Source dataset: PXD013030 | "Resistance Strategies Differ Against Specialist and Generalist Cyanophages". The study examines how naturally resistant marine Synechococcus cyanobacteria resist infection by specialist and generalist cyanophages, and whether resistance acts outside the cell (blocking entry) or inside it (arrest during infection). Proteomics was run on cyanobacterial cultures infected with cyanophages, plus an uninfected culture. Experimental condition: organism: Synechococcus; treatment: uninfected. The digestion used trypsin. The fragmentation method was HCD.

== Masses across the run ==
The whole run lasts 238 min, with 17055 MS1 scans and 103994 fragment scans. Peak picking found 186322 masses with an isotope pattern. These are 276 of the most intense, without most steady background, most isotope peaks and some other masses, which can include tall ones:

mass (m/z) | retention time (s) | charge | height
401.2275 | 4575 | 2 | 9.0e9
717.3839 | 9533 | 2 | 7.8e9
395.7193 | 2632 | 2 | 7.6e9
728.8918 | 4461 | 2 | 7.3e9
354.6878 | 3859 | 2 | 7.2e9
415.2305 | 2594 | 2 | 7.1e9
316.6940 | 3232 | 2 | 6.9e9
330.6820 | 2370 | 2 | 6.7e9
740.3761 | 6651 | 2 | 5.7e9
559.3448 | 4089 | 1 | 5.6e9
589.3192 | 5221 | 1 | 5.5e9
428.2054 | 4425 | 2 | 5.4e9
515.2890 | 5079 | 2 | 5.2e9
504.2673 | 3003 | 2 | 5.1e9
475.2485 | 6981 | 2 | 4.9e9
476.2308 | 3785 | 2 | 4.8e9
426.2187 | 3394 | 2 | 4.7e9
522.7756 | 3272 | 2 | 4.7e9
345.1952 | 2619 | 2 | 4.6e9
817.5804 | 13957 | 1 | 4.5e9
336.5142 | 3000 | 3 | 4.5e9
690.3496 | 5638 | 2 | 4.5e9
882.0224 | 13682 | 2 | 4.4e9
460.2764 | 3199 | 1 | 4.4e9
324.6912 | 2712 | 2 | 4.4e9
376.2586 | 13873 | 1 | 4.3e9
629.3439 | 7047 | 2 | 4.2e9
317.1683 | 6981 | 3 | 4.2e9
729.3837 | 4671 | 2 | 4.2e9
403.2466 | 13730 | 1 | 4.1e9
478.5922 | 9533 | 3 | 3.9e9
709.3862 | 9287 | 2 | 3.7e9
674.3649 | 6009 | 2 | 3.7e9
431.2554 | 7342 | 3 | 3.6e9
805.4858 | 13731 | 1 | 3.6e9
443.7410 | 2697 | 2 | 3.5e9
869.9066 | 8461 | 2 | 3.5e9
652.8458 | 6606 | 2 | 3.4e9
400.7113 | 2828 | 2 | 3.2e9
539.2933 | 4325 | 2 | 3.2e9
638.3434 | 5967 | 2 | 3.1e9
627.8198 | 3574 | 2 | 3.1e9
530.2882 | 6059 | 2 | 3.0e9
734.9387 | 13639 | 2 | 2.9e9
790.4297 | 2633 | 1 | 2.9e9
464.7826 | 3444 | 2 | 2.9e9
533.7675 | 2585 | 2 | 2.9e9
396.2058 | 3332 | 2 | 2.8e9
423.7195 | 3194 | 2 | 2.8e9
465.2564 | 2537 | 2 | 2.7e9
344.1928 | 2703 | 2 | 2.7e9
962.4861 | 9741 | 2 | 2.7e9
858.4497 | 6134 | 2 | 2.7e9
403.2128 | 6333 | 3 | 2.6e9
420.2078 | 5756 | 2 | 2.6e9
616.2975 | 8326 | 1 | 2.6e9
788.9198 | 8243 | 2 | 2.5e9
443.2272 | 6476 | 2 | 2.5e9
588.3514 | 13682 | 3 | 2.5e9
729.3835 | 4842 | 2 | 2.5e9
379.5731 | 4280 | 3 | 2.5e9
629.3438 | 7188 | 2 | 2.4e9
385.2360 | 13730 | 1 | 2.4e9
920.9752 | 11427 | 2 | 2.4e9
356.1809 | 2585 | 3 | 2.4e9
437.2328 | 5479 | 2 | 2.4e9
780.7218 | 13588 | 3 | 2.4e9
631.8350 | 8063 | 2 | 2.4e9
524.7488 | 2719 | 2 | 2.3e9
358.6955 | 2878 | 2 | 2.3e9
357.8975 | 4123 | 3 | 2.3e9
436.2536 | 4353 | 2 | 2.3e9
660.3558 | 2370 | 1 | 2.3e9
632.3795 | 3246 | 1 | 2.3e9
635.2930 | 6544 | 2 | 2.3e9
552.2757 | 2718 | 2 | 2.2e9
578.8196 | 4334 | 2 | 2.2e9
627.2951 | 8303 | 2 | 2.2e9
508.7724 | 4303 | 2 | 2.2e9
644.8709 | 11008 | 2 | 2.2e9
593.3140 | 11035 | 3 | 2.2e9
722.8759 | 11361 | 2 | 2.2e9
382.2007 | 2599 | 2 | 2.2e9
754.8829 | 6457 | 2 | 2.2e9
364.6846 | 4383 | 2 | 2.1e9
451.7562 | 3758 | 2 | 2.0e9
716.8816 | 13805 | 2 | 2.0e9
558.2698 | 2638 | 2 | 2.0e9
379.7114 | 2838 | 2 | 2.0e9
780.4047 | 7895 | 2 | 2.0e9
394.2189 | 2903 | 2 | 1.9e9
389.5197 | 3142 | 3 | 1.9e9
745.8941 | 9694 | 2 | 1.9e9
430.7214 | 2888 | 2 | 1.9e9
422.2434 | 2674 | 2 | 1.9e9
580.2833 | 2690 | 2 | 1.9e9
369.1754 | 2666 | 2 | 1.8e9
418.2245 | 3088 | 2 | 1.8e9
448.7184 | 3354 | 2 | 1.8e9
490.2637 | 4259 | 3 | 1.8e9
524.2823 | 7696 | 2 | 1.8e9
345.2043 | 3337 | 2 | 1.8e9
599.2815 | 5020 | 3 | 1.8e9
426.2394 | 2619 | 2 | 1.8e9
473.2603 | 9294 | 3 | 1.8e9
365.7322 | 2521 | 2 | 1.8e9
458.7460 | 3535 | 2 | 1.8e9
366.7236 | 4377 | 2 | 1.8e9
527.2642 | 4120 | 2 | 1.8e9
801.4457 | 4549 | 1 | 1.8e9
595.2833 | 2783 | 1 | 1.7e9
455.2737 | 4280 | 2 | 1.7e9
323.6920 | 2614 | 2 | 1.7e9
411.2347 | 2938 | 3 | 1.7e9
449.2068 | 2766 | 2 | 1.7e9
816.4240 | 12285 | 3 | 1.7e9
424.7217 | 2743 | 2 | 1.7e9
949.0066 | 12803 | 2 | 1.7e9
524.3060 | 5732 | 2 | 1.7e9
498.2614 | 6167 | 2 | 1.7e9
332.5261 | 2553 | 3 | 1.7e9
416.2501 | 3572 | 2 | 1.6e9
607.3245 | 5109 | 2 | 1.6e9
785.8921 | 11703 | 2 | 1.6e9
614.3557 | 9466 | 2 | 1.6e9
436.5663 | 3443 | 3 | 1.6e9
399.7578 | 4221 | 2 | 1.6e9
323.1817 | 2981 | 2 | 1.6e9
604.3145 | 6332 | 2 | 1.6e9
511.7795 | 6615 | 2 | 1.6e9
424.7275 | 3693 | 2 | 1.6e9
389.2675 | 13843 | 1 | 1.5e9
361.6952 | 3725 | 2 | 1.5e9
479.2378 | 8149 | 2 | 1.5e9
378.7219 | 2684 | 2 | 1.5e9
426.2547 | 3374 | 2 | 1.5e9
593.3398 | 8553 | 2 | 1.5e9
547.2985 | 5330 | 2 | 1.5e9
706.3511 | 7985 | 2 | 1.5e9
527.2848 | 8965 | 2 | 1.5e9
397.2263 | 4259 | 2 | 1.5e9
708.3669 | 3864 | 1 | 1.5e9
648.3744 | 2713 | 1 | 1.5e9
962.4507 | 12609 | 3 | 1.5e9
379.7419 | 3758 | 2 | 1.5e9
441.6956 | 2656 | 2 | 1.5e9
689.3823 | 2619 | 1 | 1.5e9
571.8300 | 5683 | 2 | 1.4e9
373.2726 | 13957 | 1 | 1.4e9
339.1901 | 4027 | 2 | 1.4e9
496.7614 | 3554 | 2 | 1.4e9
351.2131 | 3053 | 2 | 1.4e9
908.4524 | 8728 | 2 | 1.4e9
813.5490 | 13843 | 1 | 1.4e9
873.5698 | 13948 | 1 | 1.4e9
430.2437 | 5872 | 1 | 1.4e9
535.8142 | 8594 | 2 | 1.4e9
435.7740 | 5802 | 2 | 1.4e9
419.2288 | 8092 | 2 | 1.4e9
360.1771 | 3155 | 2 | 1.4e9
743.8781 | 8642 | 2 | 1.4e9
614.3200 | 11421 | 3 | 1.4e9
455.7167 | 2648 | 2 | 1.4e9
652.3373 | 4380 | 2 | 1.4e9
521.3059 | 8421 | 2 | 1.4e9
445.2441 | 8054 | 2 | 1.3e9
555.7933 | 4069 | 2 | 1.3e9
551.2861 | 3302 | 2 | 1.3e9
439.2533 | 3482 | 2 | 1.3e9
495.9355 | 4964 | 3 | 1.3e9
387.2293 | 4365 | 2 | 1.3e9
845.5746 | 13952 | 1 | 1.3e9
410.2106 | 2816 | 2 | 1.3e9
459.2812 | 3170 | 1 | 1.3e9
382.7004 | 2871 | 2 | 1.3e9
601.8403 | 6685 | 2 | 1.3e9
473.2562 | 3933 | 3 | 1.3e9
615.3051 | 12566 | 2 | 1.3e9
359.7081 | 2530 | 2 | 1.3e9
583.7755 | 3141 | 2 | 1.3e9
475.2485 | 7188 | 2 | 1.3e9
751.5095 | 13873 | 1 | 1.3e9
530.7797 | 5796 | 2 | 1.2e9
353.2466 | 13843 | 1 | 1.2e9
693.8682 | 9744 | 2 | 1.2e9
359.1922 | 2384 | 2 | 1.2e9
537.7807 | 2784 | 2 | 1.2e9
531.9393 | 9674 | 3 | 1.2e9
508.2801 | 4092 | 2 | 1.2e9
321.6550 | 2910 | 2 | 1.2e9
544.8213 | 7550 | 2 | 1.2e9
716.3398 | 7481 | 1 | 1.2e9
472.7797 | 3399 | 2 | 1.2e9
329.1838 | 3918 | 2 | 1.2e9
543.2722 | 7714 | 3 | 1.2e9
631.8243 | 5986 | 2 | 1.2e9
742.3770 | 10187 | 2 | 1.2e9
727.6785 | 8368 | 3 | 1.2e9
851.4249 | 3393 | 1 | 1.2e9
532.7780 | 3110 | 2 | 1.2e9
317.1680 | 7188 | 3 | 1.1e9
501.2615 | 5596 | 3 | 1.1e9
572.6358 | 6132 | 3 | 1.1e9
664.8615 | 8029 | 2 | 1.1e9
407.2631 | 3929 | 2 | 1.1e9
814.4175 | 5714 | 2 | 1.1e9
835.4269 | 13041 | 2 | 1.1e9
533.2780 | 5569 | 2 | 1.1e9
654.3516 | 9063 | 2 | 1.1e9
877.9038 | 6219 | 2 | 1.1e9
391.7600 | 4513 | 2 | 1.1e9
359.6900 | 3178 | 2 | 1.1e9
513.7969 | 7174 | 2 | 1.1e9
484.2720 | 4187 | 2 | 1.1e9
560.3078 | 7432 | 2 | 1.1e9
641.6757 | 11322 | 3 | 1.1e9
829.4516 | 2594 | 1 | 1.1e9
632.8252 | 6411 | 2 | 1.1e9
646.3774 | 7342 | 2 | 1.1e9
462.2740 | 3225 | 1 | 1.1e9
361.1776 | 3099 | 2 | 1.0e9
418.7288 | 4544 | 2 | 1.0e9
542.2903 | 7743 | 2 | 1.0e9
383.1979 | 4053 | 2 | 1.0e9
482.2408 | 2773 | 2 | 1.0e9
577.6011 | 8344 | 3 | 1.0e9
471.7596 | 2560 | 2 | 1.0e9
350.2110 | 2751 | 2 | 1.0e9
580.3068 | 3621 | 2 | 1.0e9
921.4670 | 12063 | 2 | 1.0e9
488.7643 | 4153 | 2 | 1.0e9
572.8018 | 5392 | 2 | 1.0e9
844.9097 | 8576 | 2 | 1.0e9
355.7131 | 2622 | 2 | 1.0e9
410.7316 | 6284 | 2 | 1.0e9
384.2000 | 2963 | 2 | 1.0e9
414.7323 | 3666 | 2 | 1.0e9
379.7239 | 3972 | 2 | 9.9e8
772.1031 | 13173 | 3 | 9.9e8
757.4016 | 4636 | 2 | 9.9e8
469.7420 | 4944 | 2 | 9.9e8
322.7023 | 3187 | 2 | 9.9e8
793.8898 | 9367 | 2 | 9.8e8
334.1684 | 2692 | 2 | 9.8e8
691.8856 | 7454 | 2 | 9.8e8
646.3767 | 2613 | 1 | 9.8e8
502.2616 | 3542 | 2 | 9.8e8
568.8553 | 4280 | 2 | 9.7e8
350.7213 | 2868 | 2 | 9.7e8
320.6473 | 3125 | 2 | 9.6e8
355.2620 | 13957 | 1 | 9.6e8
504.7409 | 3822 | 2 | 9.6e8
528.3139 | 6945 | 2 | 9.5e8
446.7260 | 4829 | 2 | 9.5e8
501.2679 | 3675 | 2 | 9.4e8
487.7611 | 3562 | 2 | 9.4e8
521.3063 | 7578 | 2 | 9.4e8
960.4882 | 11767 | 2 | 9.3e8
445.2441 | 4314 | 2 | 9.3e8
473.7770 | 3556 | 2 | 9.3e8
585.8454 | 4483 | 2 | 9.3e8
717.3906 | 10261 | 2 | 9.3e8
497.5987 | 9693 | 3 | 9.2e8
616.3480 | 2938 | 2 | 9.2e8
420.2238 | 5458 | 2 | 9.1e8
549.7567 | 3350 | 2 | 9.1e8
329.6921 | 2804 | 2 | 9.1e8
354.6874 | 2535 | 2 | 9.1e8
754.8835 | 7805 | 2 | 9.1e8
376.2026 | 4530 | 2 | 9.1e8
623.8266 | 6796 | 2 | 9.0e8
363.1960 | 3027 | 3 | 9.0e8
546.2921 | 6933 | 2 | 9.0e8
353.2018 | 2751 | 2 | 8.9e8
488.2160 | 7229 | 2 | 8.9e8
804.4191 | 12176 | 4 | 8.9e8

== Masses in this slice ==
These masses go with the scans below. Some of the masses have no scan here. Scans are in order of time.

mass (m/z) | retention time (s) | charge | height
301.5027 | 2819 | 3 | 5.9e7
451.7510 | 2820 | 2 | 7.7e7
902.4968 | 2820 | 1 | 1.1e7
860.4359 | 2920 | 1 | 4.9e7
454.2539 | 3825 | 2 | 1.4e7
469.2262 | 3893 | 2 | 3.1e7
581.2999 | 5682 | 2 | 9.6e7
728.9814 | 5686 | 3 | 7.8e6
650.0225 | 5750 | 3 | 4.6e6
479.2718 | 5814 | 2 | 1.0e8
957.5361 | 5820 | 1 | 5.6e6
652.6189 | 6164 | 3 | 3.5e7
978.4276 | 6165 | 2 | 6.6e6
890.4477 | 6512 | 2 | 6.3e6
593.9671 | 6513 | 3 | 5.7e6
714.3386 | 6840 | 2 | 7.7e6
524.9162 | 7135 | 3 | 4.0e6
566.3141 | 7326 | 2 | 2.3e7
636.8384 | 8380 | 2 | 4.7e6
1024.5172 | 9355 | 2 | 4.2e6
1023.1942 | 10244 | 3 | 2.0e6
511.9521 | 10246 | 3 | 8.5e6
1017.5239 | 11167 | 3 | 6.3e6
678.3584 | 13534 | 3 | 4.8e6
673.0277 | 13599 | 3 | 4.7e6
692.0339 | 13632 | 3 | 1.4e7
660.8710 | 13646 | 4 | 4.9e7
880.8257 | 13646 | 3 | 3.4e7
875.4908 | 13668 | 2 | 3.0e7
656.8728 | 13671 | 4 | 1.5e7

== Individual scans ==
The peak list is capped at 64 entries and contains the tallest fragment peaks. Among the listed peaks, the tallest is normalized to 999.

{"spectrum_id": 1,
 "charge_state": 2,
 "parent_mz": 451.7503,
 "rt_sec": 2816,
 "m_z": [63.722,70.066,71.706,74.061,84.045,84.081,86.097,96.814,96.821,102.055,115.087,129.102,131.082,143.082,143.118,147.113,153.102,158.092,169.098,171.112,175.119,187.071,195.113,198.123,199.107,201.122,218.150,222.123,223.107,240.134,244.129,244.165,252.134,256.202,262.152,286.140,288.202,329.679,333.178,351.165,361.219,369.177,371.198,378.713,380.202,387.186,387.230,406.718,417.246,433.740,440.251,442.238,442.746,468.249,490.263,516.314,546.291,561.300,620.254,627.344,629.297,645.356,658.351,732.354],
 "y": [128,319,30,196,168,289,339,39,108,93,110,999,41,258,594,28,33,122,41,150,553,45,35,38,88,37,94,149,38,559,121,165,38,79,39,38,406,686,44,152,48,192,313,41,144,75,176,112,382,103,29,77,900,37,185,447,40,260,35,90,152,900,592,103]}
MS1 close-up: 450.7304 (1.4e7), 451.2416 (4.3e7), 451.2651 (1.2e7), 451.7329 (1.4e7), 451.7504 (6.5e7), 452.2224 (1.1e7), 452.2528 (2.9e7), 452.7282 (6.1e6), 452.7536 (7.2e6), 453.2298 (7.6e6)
Peak assignments:
442.746	p-H2O 2+
645.356	y5
240.134	b2-H2O
175.119	y1
516.314	y4
288.202	y2
417.246	y3
86.097	L/I immonium
84.081	K-NH3 immonium
369.177	b3-H2O
387.230	y6 2+
84.045	E-H2O immonium
158.092	y1-NH3
102.055	a1
627.344	y5-H2O
387.186	b3
378.713	y6-NH3 2+
468.249	b4-H2O
Best match: EKEVELR
Estimated probability: 0.99
Alternative assignments: nothing close
Another precursor seems to contribute: AATPAEVSR (2+), giving b2 143.082, b3 244.129, y2 262.152, y3 361.219, y4 490.263, y5 561.300, y6 658.351

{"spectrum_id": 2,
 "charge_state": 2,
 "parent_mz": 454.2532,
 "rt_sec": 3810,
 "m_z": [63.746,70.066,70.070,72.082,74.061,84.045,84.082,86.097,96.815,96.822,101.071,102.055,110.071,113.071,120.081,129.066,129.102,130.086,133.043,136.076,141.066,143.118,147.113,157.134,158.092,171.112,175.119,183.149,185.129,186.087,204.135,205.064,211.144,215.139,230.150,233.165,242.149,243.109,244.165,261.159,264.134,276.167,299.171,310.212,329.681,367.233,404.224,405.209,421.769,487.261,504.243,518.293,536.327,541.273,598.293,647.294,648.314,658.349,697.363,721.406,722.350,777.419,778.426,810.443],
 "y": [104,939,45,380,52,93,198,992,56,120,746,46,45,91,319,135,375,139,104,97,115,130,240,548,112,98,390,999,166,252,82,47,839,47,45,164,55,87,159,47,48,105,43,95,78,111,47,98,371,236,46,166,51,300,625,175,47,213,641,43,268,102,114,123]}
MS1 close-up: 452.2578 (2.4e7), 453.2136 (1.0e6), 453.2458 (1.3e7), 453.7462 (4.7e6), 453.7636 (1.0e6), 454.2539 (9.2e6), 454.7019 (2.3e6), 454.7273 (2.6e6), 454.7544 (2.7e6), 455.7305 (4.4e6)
Peak assignments:
183.149	a2
86.097	L/I immonium
70.066	P immonium
211.144	b2
697.363	y7
598.293	y6
175.119	y1
72.082	V immonium
541.273	y5
810.443	y8
158.092	y1-NH3
367.233	b4
310.212	b3
Best match: PLVGPGPDR
Estimated probability: 0.99
Alternative assignments: nothing close

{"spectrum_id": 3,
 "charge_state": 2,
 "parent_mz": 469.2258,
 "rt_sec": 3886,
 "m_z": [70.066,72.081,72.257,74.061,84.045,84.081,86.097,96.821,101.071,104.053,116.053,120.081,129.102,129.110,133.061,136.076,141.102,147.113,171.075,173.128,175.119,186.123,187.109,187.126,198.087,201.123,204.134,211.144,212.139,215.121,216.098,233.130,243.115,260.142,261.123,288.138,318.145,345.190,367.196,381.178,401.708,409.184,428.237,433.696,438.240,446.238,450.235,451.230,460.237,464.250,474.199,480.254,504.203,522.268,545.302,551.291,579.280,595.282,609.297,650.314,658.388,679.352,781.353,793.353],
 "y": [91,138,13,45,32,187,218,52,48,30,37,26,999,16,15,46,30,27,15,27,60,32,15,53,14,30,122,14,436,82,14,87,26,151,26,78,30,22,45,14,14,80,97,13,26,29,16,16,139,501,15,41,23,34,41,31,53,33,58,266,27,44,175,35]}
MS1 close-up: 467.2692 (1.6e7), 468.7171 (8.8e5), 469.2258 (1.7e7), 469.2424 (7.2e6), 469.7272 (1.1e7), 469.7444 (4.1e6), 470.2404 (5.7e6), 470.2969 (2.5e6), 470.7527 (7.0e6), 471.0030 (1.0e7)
Peak assignments:
129.102	a1
464.250	y4
650.314	y6
84.081	K-NH3 immonium
781.353	y7
260.142	a2
72.081	V immonium
204.134	y2
70.066	P immonium
233.130	int. PY-CO
288.138	b2
579.280	y5
136.076	Y immonium
367.196	y3
186.123	y2-H2O
318.145	int. PYG
104.053	M immonium
446.238	y4-H2O
147.113	y1
261.123	int. PY
474.199	b4
187.109	y2-NH3
Best match: [Carbamidomethyl]-VMADPYGK
Estimated probability: 0.90
Alternative assignments: nothing close

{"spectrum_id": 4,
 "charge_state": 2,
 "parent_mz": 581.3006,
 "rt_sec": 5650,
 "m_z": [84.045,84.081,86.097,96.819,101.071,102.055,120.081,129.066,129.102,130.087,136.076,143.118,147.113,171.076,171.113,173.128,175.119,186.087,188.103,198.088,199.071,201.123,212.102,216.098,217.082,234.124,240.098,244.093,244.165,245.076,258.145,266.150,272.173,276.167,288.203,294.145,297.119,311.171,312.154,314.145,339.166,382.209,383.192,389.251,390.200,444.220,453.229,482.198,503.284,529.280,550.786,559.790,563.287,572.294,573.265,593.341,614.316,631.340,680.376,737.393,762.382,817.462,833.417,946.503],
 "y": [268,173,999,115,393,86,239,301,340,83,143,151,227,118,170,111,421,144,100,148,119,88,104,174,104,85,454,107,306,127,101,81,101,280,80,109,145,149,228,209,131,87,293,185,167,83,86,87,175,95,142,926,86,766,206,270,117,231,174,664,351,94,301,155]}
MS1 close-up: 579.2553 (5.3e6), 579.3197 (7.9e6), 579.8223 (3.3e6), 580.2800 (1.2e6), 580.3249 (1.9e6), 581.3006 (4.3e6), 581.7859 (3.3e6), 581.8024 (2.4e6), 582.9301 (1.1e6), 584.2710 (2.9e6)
Peak assignments:
86.097	L/I immonium
572.294	p-H2O 2+
101.071	a1
762.382	y6
129.102	y1-H2O
833.417	y7
383.192	b4-NH3
84.045	E-H2O immonium
631.340	y5
312.154	b3-NH3
147.113	y1
503.284	y4
216.098	b2
84.081	K-NH3 immonium
390.200	y3
946.503	y8
311.171	b3-H2O
198.088	b2-H2O
199.071	b2-NH3
614.316	y5-NH3
258.145	y2-H2O
188.103	a2
382.209	b4-H2O
102.055	E immonium
130.087	y1-NH3
Best match: QSLAMQLNEK
Estimated probability: 0.99
Alternative assignments: nothing close

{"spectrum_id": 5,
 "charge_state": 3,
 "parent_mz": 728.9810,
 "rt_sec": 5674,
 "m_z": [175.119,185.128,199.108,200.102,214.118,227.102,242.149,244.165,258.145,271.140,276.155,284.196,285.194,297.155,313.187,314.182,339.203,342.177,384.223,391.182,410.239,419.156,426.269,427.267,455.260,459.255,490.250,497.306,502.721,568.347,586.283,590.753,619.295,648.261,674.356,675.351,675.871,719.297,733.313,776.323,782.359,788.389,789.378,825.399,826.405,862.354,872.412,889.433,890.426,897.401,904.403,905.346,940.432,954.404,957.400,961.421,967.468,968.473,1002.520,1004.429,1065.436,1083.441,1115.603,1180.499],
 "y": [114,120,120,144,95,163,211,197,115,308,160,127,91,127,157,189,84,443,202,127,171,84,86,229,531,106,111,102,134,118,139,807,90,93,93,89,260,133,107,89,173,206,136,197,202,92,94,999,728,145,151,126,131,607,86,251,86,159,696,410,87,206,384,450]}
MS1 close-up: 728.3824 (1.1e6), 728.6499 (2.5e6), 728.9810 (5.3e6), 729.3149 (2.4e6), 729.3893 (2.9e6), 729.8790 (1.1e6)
Peak assignments:
590.753	y10 2+
954.404	y8
1180.499	y10
1004.429	b10
1083.441	y9
782.359	y6
276.155	y2
897.401	y7
502.721	b10 2+
719.297	b7
940.432	b10-CH4SO
391.182	y3
258.145	y2-H2O
490.250	y4
733.313	y13 2+
648.261	y11 2+
619.295	y5
776.323	b8
1065.436	y9-H2O
419.156	b4
Best match: AAEM[Oxidation]GKDGIDPEGDYEVDEK via the M+1 peak
Estimated probability: 0.99
Alternative assignments: nothing close

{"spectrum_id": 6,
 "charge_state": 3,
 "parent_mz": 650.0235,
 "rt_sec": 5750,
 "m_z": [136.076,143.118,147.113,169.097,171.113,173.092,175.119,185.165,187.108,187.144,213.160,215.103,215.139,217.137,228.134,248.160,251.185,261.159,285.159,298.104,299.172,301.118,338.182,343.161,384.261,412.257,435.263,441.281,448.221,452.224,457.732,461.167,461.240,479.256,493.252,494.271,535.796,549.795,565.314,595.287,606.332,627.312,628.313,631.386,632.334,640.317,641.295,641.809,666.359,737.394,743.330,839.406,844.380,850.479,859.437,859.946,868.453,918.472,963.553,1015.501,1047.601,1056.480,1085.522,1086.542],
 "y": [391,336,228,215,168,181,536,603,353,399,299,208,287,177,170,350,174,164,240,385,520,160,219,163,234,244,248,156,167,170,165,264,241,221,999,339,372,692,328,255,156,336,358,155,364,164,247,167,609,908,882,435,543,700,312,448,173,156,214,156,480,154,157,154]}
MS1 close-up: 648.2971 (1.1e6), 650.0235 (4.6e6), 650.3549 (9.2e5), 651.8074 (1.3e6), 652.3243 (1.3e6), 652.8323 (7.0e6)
Peak assignments:
493.252	b9 2+
737.394	y7
850.479	y8
549.795	b10 2+
666.359	y6
185.165	a2
175.119	y1
299.172	int. NAL
859.946	y16-NH3 2+
136.076	Y immonium
494.271	y4
565.314	y5
213.160	b2
412.257	int. NALI
338.182	y2
963.553	y9
868.453	y16 2+
228.134	int. AGV
457.732	b8 2+
606.332	b11 2+
Best match: IVQQGHHNALIATAGVYR
Estimated probability: 0.99
Alternative assignments: nothing close

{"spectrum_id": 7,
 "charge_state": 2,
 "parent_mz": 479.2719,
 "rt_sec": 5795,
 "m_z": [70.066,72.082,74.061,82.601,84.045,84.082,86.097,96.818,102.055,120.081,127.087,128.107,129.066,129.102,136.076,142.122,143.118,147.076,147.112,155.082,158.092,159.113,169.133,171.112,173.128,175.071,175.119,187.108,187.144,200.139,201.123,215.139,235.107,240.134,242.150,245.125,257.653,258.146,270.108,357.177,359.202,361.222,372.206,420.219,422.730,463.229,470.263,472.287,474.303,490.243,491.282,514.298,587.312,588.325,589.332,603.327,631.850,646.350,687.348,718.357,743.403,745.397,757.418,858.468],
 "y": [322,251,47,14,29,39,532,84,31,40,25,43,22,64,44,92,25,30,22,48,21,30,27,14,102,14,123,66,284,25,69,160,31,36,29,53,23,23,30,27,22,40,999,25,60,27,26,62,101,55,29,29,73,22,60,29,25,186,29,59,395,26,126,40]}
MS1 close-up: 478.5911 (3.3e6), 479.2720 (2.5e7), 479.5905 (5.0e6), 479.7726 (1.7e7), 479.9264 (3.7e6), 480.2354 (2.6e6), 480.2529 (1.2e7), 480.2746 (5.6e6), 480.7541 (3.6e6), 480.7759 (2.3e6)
Peak assignments:
86.097	L/I immonium
70.066	P immonium
72.082	V immonium
757.418	y7
175.119	y1
173.128	a2
587.312	y5
201.123	b2
472.287	y4
74.061	T immonium
858.468	y8
240.134	b3-H2O
470.263	p-H2O 2+
258.146	b3
359.202	y3
158.092	y1-NH3
Best match: VTGLDISPR
Estimated probability: 0.99
Alternative assignments: nothing close

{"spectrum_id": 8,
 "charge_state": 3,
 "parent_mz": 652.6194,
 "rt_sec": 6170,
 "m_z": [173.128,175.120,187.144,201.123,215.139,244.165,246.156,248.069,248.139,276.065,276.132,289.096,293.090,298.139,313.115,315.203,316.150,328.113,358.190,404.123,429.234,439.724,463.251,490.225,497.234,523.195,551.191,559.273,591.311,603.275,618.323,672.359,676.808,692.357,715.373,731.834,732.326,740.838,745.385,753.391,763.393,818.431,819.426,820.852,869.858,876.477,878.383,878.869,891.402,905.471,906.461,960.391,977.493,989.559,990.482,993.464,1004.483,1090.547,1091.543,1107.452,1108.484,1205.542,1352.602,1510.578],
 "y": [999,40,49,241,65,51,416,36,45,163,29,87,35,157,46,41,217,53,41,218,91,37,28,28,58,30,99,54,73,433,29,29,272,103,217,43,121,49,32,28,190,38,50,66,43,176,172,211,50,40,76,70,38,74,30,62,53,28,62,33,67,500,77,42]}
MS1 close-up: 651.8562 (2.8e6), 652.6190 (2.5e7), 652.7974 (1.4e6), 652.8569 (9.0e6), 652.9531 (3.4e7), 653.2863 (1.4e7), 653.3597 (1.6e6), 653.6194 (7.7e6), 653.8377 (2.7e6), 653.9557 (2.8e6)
Peak assignments:
173.128	a2
1205.542	y10
603.275	y10 2+
246.156	y2
676.808	y11 2+
201.123	b2
404.123	int. DC[Carbamidomethyl]Q
715.373	y6
316.150	b3
276.065	int. DC[Carbamidomethyl]
298.139	b3-H2O
732.326	y12-NH3 2+
551.191	int. DC[Carbamidomethyl]QF
289.096	int. C[Carbamidomethyl]Q
1352.602	y11
1108.484	y9
820.852	y13 2+
993.464	y8
497.234	y8 2+
328.113	int. PDD
740.838	y12 2+
248.139	int. QF-CO
869.858	y14-NH3 2+
731.834	y12-H2O 2+
358.190	y6 2+
175.120	y1
439.724	y7 2+
248.069	int. DC[Carbamidomethyl]-CO
276.132	int. QF
618.323	y5
490.225	y4
Best match: TVDC[Carbamidomethyl]QFPDDYPKEDAR
Estimated probability: 0.99
Alternative assignments: nothing close
Another precursor seems to contribute: DSIILATGATGTGK (2+), giving b4 429.234, y5 463.251, y7 591.311, y8 692.357, y9 763.393, y10 876.477, y11 989.559

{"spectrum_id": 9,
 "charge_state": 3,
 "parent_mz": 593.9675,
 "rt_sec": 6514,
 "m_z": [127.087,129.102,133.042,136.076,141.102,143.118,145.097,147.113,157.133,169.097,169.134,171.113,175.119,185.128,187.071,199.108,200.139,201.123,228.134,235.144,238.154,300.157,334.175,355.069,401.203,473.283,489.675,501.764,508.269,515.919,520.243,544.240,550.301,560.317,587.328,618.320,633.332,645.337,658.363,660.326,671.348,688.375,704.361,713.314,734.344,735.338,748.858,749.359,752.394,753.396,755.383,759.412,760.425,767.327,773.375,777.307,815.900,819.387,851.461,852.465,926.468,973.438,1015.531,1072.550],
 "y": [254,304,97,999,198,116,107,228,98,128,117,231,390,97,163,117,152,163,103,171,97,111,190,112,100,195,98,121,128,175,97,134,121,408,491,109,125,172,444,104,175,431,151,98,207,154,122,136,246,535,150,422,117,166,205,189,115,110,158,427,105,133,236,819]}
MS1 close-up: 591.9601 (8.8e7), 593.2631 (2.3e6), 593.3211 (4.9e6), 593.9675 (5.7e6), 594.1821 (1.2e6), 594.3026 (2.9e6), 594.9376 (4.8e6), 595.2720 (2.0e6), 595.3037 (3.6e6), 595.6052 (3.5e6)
Peak assignments:
136.076	Y immonium
587.328	y5
658.363	y6
759.412	y7
175.119	y1
141.102	a2
473.283	y4
704.361	b7
169.097	b2
633.332	b6
300.157	int. IAD
819.387	b8
401.203	int. IADT
520.243	b5
Best match: APTSYIADTTTANAQVR
Estimated probability: 0.99
Alternative assignments: nothing close

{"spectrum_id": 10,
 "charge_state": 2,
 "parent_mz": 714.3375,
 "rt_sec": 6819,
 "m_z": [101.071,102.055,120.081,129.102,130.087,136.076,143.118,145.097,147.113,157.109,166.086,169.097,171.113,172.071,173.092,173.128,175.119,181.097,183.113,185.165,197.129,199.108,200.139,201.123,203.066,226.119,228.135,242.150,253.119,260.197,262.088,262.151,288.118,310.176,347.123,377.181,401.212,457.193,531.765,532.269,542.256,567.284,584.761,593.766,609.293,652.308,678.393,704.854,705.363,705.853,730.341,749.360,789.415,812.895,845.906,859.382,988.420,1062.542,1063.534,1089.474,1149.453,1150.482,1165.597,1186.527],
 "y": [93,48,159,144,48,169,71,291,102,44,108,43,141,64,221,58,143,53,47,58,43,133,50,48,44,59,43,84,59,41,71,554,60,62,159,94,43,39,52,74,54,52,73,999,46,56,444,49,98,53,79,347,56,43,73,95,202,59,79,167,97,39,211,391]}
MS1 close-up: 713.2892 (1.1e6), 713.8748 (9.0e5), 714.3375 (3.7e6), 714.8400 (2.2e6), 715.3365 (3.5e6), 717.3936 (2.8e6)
Peak assignments:
593.766	y9 2+
1186.527	y9
988.420	y7
136.076	Y immonium
1089.474	y8
129.102	y1-H2O
147.113	y1
859.382	y6
101.071	a2
242.150	b3
730.341	y5
584.761	y9-H2O 2+
310.176	y2
102.055	E immonium
130.087	y1-NH3
457.193	int. PTEE
Best match: AGIPTEEYEQYK
Estimated probability: 0.99
Alternative assignments: nothing close

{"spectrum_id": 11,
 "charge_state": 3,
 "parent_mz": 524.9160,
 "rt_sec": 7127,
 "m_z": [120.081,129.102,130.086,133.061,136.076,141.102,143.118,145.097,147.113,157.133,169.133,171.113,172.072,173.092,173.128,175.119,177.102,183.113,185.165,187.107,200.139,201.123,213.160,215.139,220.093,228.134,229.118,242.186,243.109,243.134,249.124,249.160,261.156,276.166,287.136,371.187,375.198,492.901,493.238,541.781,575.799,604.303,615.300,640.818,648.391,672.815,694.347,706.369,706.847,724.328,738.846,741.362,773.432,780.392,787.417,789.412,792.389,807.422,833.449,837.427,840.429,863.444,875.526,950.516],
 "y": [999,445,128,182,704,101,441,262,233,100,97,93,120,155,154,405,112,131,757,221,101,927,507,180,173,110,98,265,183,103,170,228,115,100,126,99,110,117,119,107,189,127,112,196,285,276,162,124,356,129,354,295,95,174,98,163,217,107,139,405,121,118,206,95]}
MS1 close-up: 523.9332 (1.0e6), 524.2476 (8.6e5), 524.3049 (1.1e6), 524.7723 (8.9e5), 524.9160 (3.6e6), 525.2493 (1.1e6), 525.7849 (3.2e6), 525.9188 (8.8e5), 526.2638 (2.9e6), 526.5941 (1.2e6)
Peak assignments:
201.123	a2
175.119	y1
741.362	y6
672.815	y11 2+
640.818	y11-CH4SO 2+
604.303	y5
840.429	y7
615.300	y10 2+
541.781	y9 2+
276.166	y2
371.187	y6 2+
229.118	b2
Best match: DLDM[Oxidation]ELVHAQETR
Estimated probability: 0.99
Alternative assignments: nothing close

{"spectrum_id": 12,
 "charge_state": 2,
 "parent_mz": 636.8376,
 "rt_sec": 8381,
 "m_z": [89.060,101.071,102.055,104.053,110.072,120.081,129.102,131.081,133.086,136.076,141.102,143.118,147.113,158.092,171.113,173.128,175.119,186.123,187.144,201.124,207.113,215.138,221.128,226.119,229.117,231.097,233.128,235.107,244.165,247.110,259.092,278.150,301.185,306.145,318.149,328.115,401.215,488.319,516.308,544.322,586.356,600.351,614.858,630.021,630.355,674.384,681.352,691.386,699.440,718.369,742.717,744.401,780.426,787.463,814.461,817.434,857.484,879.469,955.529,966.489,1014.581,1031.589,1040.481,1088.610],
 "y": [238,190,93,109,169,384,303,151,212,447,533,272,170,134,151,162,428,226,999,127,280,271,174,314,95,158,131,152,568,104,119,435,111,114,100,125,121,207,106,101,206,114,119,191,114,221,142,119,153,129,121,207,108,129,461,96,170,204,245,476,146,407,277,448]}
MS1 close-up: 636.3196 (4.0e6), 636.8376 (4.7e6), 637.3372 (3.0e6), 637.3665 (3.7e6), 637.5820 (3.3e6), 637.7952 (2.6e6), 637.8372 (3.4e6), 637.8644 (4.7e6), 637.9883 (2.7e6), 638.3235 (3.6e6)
Peak assignments:
244.165	y2
814.461	y8
129.102	y1-H2O
586.356	y6
147.113	y1
231.097	a2
699.440	y7
1014.581	y10
328.115	b3-H2O
259.092	b2
102.055	a1
Best match: EESIDLTAGIPK
Estimated probability: 0.99
Alternative assignments: nothing close

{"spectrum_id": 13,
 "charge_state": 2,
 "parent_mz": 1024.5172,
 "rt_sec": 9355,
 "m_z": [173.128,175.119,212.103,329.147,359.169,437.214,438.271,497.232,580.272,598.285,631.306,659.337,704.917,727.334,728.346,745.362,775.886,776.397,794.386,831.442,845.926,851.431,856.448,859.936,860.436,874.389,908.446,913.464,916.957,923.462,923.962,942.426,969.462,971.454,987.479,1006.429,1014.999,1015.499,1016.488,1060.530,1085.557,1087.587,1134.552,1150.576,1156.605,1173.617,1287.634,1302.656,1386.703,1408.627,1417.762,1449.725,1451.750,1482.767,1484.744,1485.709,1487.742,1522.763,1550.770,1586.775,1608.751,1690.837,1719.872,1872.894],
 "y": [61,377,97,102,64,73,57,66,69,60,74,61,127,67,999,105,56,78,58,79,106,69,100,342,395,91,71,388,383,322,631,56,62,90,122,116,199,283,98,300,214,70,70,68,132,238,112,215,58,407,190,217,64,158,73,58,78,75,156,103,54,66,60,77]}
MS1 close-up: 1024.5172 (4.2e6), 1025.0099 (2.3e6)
Peak assignments:
1408.627	y12
175.119	y1
1060.530	b10
1015.499	p-H2O 2+
971.454	y9-NH3
1484.744	b15-H2O
1608.751	y14
Best match: VGVIASLPC[Carbamidomethyl]YSAANVDQQR
Estimated probability: 0.60
Alternative assignments: other [0.40]
Another precursor seems to contribute: VDNPATFELFGKPGHFDR (2+), giving b3 329.147, y3 437.214, b5 497.232, b6 598.285, y6 728.346, y7 856.448, b8 874.389, y8 913.464, b9 987.479, b10 1134.552, y10 1173.617, y11 1302.656, y12 1449.725, y13 1550.770, b17 1872.894

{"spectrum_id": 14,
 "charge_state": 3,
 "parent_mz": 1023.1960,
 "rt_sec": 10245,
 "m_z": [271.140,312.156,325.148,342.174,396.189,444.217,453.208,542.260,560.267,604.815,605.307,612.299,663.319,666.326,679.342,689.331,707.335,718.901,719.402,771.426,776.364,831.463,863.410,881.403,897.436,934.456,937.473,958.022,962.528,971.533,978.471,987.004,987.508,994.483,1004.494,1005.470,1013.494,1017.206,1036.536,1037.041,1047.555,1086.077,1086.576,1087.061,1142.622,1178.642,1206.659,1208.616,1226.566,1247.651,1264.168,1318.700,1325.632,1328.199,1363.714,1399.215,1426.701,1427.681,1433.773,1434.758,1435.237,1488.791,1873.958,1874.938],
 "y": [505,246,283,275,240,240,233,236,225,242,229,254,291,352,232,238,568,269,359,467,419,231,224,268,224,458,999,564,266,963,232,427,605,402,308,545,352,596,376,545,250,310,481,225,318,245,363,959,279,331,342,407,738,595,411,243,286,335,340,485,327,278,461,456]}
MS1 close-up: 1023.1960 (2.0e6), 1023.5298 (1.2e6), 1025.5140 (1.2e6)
Peak assignments:
937.473	y16 2+
1208.616	y11
987.508	y17 2+ isotope
1017.206	p-H2O 3+
1328.199	y25 2+
1037.041	y18 2+ isotope
271.140	b3
1434.758	y28 2+
1086.576	y19 2+ isotope
771.426	y7
1873.958	y16
987.004	y17 2+
1363.714	y26 2+
1318.700	y12-H2O
1036.536	y18 2+
1206.659	y22 2+
666.326	int. PYYNK
1264.168	y23 2+
1142.622	y20 2+
1086.077	y19 2+
325.148	b4-NH3
342.174	b4
1399.215	y27 2+
604.815	y11 2+
396.189	b5-NH3
453.208	b6-NH3
897.436	b11
Best match: QAAAAGADGALVVVPYYNKPPQDGLAAHFR
Estimated probability: 0.90
Alternative assignments: nothing close

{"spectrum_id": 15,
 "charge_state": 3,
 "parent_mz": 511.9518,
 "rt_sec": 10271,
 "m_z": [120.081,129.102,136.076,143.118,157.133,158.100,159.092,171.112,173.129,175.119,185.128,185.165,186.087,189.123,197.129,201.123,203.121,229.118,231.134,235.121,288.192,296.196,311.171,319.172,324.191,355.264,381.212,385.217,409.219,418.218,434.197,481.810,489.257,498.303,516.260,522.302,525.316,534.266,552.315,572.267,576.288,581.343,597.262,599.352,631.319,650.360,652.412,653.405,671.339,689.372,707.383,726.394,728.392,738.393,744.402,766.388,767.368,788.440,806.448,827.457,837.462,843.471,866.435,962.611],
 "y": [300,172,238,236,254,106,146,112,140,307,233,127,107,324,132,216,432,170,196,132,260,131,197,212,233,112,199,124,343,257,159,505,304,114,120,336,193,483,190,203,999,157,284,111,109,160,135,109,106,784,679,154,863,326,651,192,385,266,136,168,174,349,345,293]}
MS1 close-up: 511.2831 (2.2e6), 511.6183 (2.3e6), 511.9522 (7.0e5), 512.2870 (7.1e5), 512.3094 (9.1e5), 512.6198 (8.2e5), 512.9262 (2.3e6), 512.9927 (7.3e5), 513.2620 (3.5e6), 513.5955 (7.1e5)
Peak assignments:
728.392	b6
689.372	y12 2+
707.383	y6
409.219	y3
522.302	y4
175.119	y1
120.081	F immonium
788.440	y7-H2O
827.457	b7
650.360	y5
581.343	b5-H2O
806.448	y7
385.217	b3
498.303	b4
599.352	b5
Best match: RLDLTEVGQLSFR
Estimated probability: 0.99
Alternative assignments: nothing close
Another precursor seems to contribute: HPAVEPLVLSAWGR (3+), giving b2 235.121, y3 418.218, y4 489.257, b5 534.266, y5 576.288, b6 631.319, b7 744.402, b8 843.471

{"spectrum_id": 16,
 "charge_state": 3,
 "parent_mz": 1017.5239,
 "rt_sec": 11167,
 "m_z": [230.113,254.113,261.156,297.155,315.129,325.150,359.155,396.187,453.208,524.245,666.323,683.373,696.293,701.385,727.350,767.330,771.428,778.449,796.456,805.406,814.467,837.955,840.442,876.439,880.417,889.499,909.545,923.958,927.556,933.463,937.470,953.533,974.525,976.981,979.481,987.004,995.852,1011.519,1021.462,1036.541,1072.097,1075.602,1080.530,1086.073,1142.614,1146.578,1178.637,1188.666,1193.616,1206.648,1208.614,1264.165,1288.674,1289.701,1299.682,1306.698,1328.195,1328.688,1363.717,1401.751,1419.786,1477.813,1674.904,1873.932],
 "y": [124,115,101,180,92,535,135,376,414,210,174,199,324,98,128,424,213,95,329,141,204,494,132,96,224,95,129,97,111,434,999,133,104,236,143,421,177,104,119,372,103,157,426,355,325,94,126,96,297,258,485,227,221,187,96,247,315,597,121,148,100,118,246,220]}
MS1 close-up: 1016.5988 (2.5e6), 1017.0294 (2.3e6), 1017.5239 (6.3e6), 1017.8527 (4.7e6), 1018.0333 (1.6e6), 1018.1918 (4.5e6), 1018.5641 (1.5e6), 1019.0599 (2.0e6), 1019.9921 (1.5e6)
Relative to scan 14, the neutral mass is about 17.02 Da lighter. The peaks in common include that scan's y17 2+, y18 2+, y19 2+, y20 2+, y22 2+, y23 2+, y25 2+ and y26 2+. Moved by the same mass: scan 14's b4 to 325.150, b11 to 880.417.
Peak assignments:
937.470	y16 2+
1328.688	y25 2+ isotope
325.150	b4
1208.614	y11
767.330	b10
987.004	y17 2+
453.208	b6
396.187	b5
1036.541	y18 2+
1086.073	y19 2+
1142.614	y20 2+
696.293	b9
1328.195	y25 2+
1206.648	y22 2+
1264.165	y23 2+
880.417	b11
1873.932	y16
771.428	y7
524.245	b7
297.155	a4
666.323	int. PYYNK
979.481	b12
1363.717	y26 2+
254.113	b3
1011.519	p-H2O 3+
1299.682	y24 2+
315.129	int. AGAD
Best match: [Gln->pyro-Glu]-QAAAAGADGALVVVPYYNKPPQDGLAAHFR
Estimated probability: 0.90
Alternative assignments: nothing close

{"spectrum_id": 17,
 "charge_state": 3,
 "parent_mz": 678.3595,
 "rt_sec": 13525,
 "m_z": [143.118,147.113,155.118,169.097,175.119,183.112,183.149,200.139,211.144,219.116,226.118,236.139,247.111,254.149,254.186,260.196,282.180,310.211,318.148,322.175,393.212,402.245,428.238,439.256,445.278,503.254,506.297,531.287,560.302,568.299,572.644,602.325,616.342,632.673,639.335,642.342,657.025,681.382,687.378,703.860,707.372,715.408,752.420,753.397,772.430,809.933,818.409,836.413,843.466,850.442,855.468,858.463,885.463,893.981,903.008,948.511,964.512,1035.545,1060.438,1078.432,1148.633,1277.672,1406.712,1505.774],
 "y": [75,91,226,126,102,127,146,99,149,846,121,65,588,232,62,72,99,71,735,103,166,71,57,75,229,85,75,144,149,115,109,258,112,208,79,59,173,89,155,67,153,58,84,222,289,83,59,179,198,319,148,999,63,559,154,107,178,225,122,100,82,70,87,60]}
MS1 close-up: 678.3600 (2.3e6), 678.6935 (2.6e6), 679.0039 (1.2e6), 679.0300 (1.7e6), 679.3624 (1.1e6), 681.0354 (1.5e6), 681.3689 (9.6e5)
Peak assignments:
858.463	y15 2+
219.116	a2
318.148	b3
247.111	b2
893.981	y16 2+
254.149	b3-CH4SO
445.278	y4
1035.545	y9
753.397	y13 2+
836.413	y7
964.512	y8
657.025	p-CH4SO 3+
707.372	y6
560.302	y5
211.144	int. PI
183.149	int. PI-CO
183.112	b2-CH4SO
169.097	int. AP
568.299	int. PIVEE
572.644	y15 3+
200.139	int. AK
282.180	int. API
147.113	y1
681.382	int. PIVEEI
1406.712	y12
809.933	y14 2+
1148.633	y10
639.335	y11 2+
439.256	int. PIVE
260.196	y2
310.211	int. PIV
1277.672	y11
703.860	y12 2+
885.463	y16-NH3 2+
1505.774	y13
818.409	y7-H2O
Best match: M[Oxidation]VAPIVEEIAKEFDGQIK
Estimated probability: 0.99
Alternative assignments: nothing close

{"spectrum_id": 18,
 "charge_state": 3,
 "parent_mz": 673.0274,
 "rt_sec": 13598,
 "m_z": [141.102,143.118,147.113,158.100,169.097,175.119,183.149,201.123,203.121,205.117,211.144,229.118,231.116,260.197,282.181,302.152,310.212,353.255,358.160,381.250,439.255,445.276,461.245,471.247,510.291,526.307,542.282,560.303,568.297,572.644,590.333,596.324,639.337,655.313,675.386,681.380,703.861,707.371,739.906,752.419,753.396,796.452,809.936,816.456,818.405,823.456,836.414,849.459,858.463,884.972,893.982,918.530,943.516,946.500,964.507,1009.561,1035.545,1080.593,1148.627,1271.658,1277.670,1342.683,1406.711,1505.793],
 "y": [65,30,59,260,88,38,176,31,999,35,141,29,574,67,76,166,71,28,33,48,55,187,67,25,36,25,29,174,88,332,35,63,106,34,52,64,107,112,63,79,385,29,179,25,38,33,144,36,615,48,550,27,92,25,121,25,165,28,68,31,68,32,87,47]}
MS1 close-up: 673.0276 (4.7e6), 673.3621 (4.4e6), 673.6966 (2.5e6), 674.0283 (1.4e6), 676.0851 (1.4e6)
Against scan 17, the neutral mass is about 16.00 Da lighter. The peaks in common include scan 17's y12, y12 2+, y13, y13 2+, y14 2+, y15 2+, y15 3+ and y16 2+. Shifted by that mass: that scan's b2 to 231.116, b3 to 302.152.
Peak assignments:
203.121	a2
858.463	y15 2+
231.116	b2
893.982	y16 2+
753.396	y13 2+
572.644	y15 3+
445.276	y4
809.936	y14 2+
183.149	int. PI-CO
560.303	y5
302.152	b3
1035.545	y9
836.414	y7
211.144	int. PI
964.507	y8
707.371	y6
703.861	y12 2+
639.337	y11 2+
943.516	y17 2+
568.297	int. PIVEE
169.097	int. AP
1406.711	y12
282.181	int. API
310.212	int. PIV
1277.670	y11
1148.627	y10
260.197	y2
141.102	int. AP-CO
681.380	int. PIVEEI
596.324	y16 3+
147.113	y1
439.255	int. PIVE
381.250	int. VAPI
884.972	y16-H2O 2+
1505.793	y13
818.405	y7-H2O
849.459	y15-H2O 2+
358.160	int. VEE
201.123	int. VE-CO
229.118	int. VE
946.500	y8-H2O
471.247	int. IVEE
Best match: MVAPIVEEIAKEFDGQIK
Estimated probability: 0.99
Alternative assignments: nothing close

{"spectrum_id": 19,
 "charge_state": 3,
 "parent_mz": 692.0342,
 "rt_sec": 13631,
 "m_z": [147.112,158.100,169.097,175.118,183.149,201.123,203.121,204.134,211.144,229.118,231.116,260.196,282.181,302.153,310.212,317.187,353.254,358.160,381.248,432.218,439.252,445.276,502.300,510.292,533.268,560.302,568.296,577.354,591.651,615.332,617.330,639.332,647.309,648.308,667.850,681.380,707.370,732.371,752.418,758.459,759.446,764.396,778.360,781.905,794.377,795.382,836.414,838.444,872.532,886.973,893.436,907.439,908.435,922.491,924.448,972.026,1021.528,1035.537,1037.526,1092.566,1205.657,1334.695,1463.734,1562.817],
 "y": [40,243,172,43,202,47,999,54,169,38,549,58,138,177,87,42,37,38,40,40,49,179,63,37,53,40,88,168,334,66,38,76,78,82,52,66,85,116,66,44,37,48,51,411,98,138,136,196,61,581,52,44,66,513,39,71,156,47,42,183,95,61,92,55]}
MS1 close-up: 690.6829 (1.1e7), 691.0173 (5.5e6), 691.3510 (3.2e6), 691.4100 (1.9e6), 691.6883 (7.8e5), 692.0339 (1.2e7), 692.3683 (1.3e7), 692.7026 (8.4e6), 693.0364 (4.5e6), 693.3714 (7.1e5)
Compared with scan 18, this peptide measures about 57.02 Da heavier. The peaks in common include scan 18's b2, b3, y1, y2, y4, y5, y6 and y7. Shifted by that mass, divided by the ion's charge: that scan's y8 to 1021.528, y9 to 1092.566, y10 to 1205.657, y11 to 1334.695, y11 2+ to 667.850.
Peak assignments:
203.121	a2
886.973	y15 2+
231.116	b2
922.491	y16 2+
781.905	y13 2+
591.651	y15 3+
183.149	int. PI-CO
838.444	y14 2+
1092.566	y9
445.276	y4
302.153	b3
169.097	int. AP
211.144	int. PI
1021.528	y8
282.181	int. API
836.414	y7
732.371	y12 2+
1205.657	y10
1463.734	y12
568.296	int. PIVEE
310.212	int. PIV
707.370	y6
972.026	y17 2+
615.332	y16 3+
681.380	int. PIVEEI
1334.695	y11
260.196	y2
533.268	int. AK[Carbamidomethyl]EF
667.850	y11 2+
439.252	int. PIVE
201.123	int. VE-CO
147.112	y1
560.302	y5
381.248	int. VAPI
229.118	int. VE
358.160	int. VEE
Best match: MVAPIVEEIAK[Carbamidomethyl]EFDGQIK
Estimated probability: 0.60
Alternative assignments: MVAPIVEEIAKE[Carbamidomethyl]FDGQIK [0.10]; other [0.30]
The site of the modification is ambiguous.

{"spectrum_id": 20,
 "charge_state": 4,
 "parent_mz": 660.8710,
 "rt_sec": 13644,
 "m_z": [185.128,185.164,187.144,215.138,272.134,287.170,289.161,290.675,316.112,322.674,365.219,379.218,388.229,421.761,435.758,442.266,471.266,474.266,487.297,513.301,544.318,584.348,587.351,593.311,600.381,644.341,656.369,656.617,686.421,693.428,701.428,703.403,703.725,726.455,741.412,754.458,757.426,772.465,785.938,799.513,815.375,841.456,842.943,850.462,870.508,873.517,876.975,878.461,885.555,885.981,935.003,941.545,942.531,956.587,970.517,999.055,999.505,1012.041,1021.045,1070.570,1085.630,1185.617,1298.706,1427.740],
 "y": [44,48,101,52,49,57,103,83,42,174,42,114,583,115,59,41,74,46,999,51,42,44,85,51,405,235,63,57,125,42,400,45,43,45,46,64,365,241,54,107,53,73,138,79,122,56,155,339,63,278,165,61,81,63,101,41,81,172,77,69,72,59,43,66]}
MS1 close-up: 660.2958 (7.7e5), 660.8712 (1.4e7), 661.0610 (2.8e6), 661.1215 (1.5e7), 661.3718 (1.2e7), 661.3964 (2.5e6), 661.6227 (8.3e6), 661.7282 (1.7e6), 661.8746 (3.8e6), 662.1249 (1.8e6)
Peak assignments:
487.297	y4
388.229	y3
600.381	y5
701.428	y6
757.426	b7
878.461	b16 2+
885.981	y16 2+
772.465	y7
644.341	b6
322.674	b6 2+
1012.041	b19-H2O 2+
935.003	b17 2+
876.975	y16-H2O 2+
842.943	b15 2+
870.508	b8
379.218	b7 2+
289.161	y2
970.517	b18 2+
187.144	int. TL-CO
942.531	y17 2+
850.462	y15 2+
1021.045	b19 2+
841.456	y15-H2O 2+
1085.630	y10
1427.740	b13
754.458	y7-H2O
885.555	y8
956.587	y9
656.369	p-H2O 4+
941.545	b9
435.758	b8 2+
1185.617	b11
656.617	p-NH3 4+
287.170	b3
785.938	y14 2+
215.138	int. TL
593.311	b11 2+
272.134	y2-NH3
185.128	int. IA
584.348	int. PLM[Oxidation]II
1298.706	b12
693.428	b7-CH4SO
316.112	int. AED
442.266	int. KEAL
999.055	y18 2+
Best match: TGKPLM[Oxidation]IIAEDIEKEALATLVVNR
Estimated probability: 0.99
Alternative assignments: nothing close

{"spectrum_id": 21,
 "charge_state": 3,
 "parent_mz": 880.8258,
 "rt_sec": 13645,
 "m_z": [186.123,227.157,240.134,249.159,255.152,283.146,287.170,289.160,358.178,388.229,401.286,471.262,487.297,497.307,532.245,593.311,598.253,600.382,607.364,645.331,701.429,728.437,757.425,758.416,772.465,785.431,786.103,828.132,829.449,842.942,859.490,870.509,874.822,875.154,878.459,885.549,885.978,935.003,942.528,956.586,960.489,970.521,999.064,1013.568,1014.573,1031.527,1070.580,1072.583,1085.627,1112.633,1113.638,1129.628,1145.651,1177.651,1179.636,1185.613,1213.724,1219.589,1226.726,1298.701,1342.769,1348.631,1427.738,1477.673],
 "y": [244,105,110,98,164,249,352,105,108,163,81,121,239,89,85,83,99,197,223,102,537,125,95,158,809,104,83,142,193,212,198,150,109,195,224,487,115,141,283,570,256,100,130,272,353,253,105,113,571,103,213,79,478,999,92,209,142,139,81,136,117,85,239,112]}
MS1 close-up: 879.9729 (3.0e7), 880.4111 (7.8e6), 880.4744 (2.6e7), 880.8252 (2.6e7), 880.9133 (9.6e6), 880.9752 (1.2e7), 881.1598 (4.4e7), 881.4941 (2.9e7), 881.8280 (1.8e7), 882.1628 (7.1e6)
The same neutral mass as scan 20, at another charge and at about the same time. Shared peaks include that scan's y6, y7, y8, y9, y10, y16 2+, y17 2+ and y18 2+.
Peak assignments:
1177.651	y21 2+
772.465	y7
1085.627	y10
956.586	y9
701.429	y6
885.549	y8
1145.651	y21-CH4SO 2+
287.170	b3
942.528	y17 2+
186.123	int. GK
487.297	y4
1427.738	b13
878.459	b16 2+
607.364	y11 2+
842.942	b15 2+
1185.613	b11
859.490	p-CH4SO 3+
600.382	y5
875.154	p-NH3 3+
388.229	y3
870.509	b8
828.132	y22 3+
1213.724	y11
935.003	b17 2+
1298.701	b12
999.064	y18 2+
471.262	int. PLM[Oxidation]I
1342.769	y12
885.978	y16 2+
1072.583	y19 2+
874.822	p-H2O 3+
358.178	int. PLM[Oxidation]
1070.580	b10
289.160	y2
785.431	y21 3+
970.521	b18 2+
249.159	b5 2+
757.425	b7
497.307	b5
593.311	b11 2+
Best match: TGKPLM[Oxidation]IIAEDIEKEALATLVVNR
Estimated probability: 0.99
Alternative assignments: nothing close
Another precursor seems to contribute: ADSPYLVALALIDQGGR (2+), giving y5 532.245, y6 645.331, y7 758.416, y8 829.449, y10 1013.568, y11 1112.633

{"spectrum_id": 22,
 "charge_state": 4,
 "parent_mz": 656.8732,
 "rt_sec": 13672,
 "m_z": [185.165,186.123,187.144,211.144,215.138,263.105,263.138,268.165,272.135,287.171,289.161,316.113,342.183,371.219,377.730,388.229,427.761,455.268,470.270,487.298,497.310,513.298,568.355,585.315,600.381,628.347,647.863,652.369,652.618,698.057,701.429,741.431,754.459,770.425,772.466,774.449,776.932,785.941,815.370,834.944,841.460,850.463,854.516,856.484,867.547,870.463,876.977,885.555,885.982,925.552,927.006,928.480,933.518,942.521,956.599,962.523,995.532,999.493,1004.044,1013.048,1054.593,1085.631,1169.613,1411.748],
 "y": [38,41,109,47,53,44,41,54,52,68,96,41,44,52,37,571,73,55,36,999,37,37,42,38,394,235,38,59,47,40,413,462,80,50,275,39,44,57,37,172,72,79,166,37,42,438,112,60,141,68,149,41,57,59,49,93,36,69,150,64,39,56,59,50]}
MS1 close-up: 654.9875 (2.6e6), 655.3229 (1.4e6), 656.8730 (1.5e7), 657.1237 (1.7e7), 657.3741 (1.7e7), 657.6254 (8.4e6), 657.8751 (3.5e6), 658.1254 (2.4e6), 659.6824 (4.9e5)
Against scan 20, the neutral mass is about 15.99 Da lighter. Shared peaks include that scan's y6, y7, y8, y10, y14 2+, y15 2+, y16 2+ and y17 2+. Shifted by that mass, divided by the ion's charge: scan 20's b6 to 628.347, b7 to 741.431, b7 2+ to 371.219, b8 to 854.516, b8 2+ to 427.761.
Peak assignments:
487.298	y4
388.229	y3
741.431	b7
870.463	b16 2+
701.429	y6
600.381	y5
772.466	y7
628.347	b6
834.944	b15 2+
854.516	b8
1004.044	b19-H2O 2+
927.006	b17 2+
885.982	y16 2+
876.977	y16-H2O 2+
187.144	int. TL-CO
289.161	y2
962.523	b18 2+
754.459	y7-H2O
850.463	y15 2+
427.761	b8 2+
841.460	y15-H2O 2+
287.171	b3
925.552	b9
1013.048	b19 2+
885.555	y8
652.369	p-H2O 4+
1169.613	b11
942.521	y17 2+
785.941	y14 2+
933.518	y17-H2O 2+
1085.631	y10
455.268	int. PLMI
215.138	int. TL
371.219	b7 2+
272.135	y2-NH3
1411.748	b13
770.425	b14 2+
652.618	p-NH3 4+
211.144	int. PL
342.183	int. PLM
776.932	y14-H2O 2+
568.355	int. PLMII
867.547	y8-H2O
186.123	int. GK
316.113	int. AED
1054.593	b10
585.315	b11 2+
377.730	y7-H2O 2+
497.310	b5
470.270	y4-NH3
Best match: TGKPLMIIAEDIEKEALATLVVNR
Estimated probability: 0.99
Alternative assignments: nothing close

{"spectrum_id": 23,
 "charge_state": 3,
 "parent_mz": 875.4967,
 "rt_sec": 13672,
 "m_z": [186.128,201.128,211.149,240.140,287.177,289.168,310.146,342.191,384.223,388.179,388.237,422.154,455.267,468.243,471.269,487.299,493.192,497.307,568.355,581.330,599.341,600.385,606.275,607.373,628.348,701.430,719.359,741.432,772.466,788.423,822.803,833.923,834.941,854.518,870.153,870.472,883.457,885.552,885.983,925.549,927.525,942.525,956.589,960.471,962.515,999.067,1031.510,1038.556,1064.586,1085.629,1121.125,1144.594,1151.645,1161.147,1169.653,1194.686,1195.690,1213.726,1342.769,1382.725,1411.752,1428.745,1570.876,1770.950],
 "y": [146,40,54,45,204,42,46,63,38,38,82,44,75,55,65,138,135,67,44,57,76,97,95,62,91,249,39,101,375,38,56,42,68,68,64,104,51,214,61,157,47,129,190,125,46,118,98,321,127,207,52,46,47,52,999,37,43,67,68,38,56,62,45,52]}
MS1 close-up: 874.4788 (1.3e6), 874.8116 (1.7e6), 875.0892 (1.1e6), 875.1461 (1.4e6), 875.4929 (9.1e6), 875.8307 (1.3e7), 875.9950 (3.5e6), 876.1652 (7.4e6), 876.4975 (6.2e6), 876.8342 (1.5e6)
The same neutral mass as scan 22, at another charge and at about the same time. The peaks in common include scan 22's y4, y5, y6, y7, y8, y10, y16 2+ and y17 2+.
Peak assignments:
1169.653	y21 2+
772.466	y7
701.430	y6
885.552	y8
1085.629	y10
956.589	y9
925.549	b9
487.299	y4
942.525	y17 2+
1064.586	y19 2+
999.067	y18 2+
870.472	b16 2+
741.432	b7
600.385	y5
628.348	b6
455.267	int. PLMI
854.518	b8
834.941	b15 2+
1342.769	y12
1213.726	y11
497.307	b5
607.373	y11 2+
885.983	y16 2+
822.803	y22 3+
1411.752	b13
1161.147	y21-NH3 2+
1121.125	y20 2+
1770.950	y16
1570.876	y14
568.355	int. PLMII
384.223	b4
Best match: TGKPLMIIAEDIEKEALATLVVNR
Estimated probability: 0.99
Alternative assignments: nothing close
Another precursor seems to contribute: SLLDGLIPELLDPQAR (2+), giving y4 471.269, b6 599.341, y9 1038.556, y10 1151.645

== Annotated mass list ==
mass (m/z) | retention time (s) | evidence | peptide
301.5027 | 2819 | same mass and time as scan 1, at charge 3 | EKEVELR
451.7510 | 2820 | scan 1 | EKEVELR
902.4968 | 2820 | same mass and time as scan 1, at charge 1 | EKEVELR
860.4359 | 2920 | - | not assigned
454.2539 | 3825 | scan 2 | PLVGPGPDR
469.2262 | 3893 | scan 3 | [Carbamidomethyl]-VMADPYGK
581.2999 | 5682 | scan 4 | QSLAMQLNEK
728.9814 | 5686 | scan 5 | AAEM[Oxidation]GKDGIDPEGDYEVDEK via the M+1 peak
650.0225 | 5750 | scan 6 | IVQQGHHNALIATAGVYR
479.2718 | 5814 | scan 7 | VTGLDISPR
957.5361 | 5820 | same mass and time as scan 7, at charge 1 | VTGLDISPR
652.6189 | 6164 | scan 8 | TVDC[Carbamidomethyl]QFPDDYPKEDAR
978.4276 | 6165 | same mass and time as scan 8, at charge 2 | TVDC[Carbamidomethyl]QFPDDYPKEDAR
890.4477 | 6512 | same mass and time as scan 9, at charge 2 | APTSYIADTTTANAQVR
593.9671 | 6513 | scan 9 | APTSYIADTTTANAQVR
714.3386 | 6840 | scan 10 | AGIPTEEYEQYK
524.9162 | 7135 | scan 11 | DLDM[Oxidation]ELVHAQETR
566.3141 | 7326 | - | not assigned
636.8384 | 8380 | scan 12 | EESIDLTAGIPK
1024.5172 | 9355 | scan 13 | VGVIASLPC[Carbamidomethyl]YSAANVDQQR (uncertain)
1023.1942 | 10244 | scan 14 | QAAAAGADGALVVVPYYNKPPQDGLAAHFR
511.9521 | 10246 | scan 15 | RLDLTEVGQLSFR
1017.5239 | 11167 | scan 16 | [Gln->pyro-Glu]-QAAAAGADGALVVVPYYNKPPQDGLAAHFR
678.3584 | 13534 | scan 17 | M[Oxidation]VAPIVEEIAKEFDGQIK
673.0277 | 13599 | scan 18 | MVAPIVEEIAKEFDGQIK
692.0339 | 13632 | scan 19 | MVAPIVEEIAK[Carbamidomethyl]EFDGQIK (uncertain)
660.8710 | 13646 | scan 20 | TGKPLM[Oxidation]IIAEDIEKEALATLVVNR
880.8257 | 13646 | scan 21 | TGKPLM[Oxidation]IIAEDIEKEALATLVVNR
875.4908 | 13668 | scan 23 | TGKPLMIIAEDIEKEALATLVVNR
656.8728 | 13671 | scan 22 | TGKPLMIIAEDIEKEALATLVVNR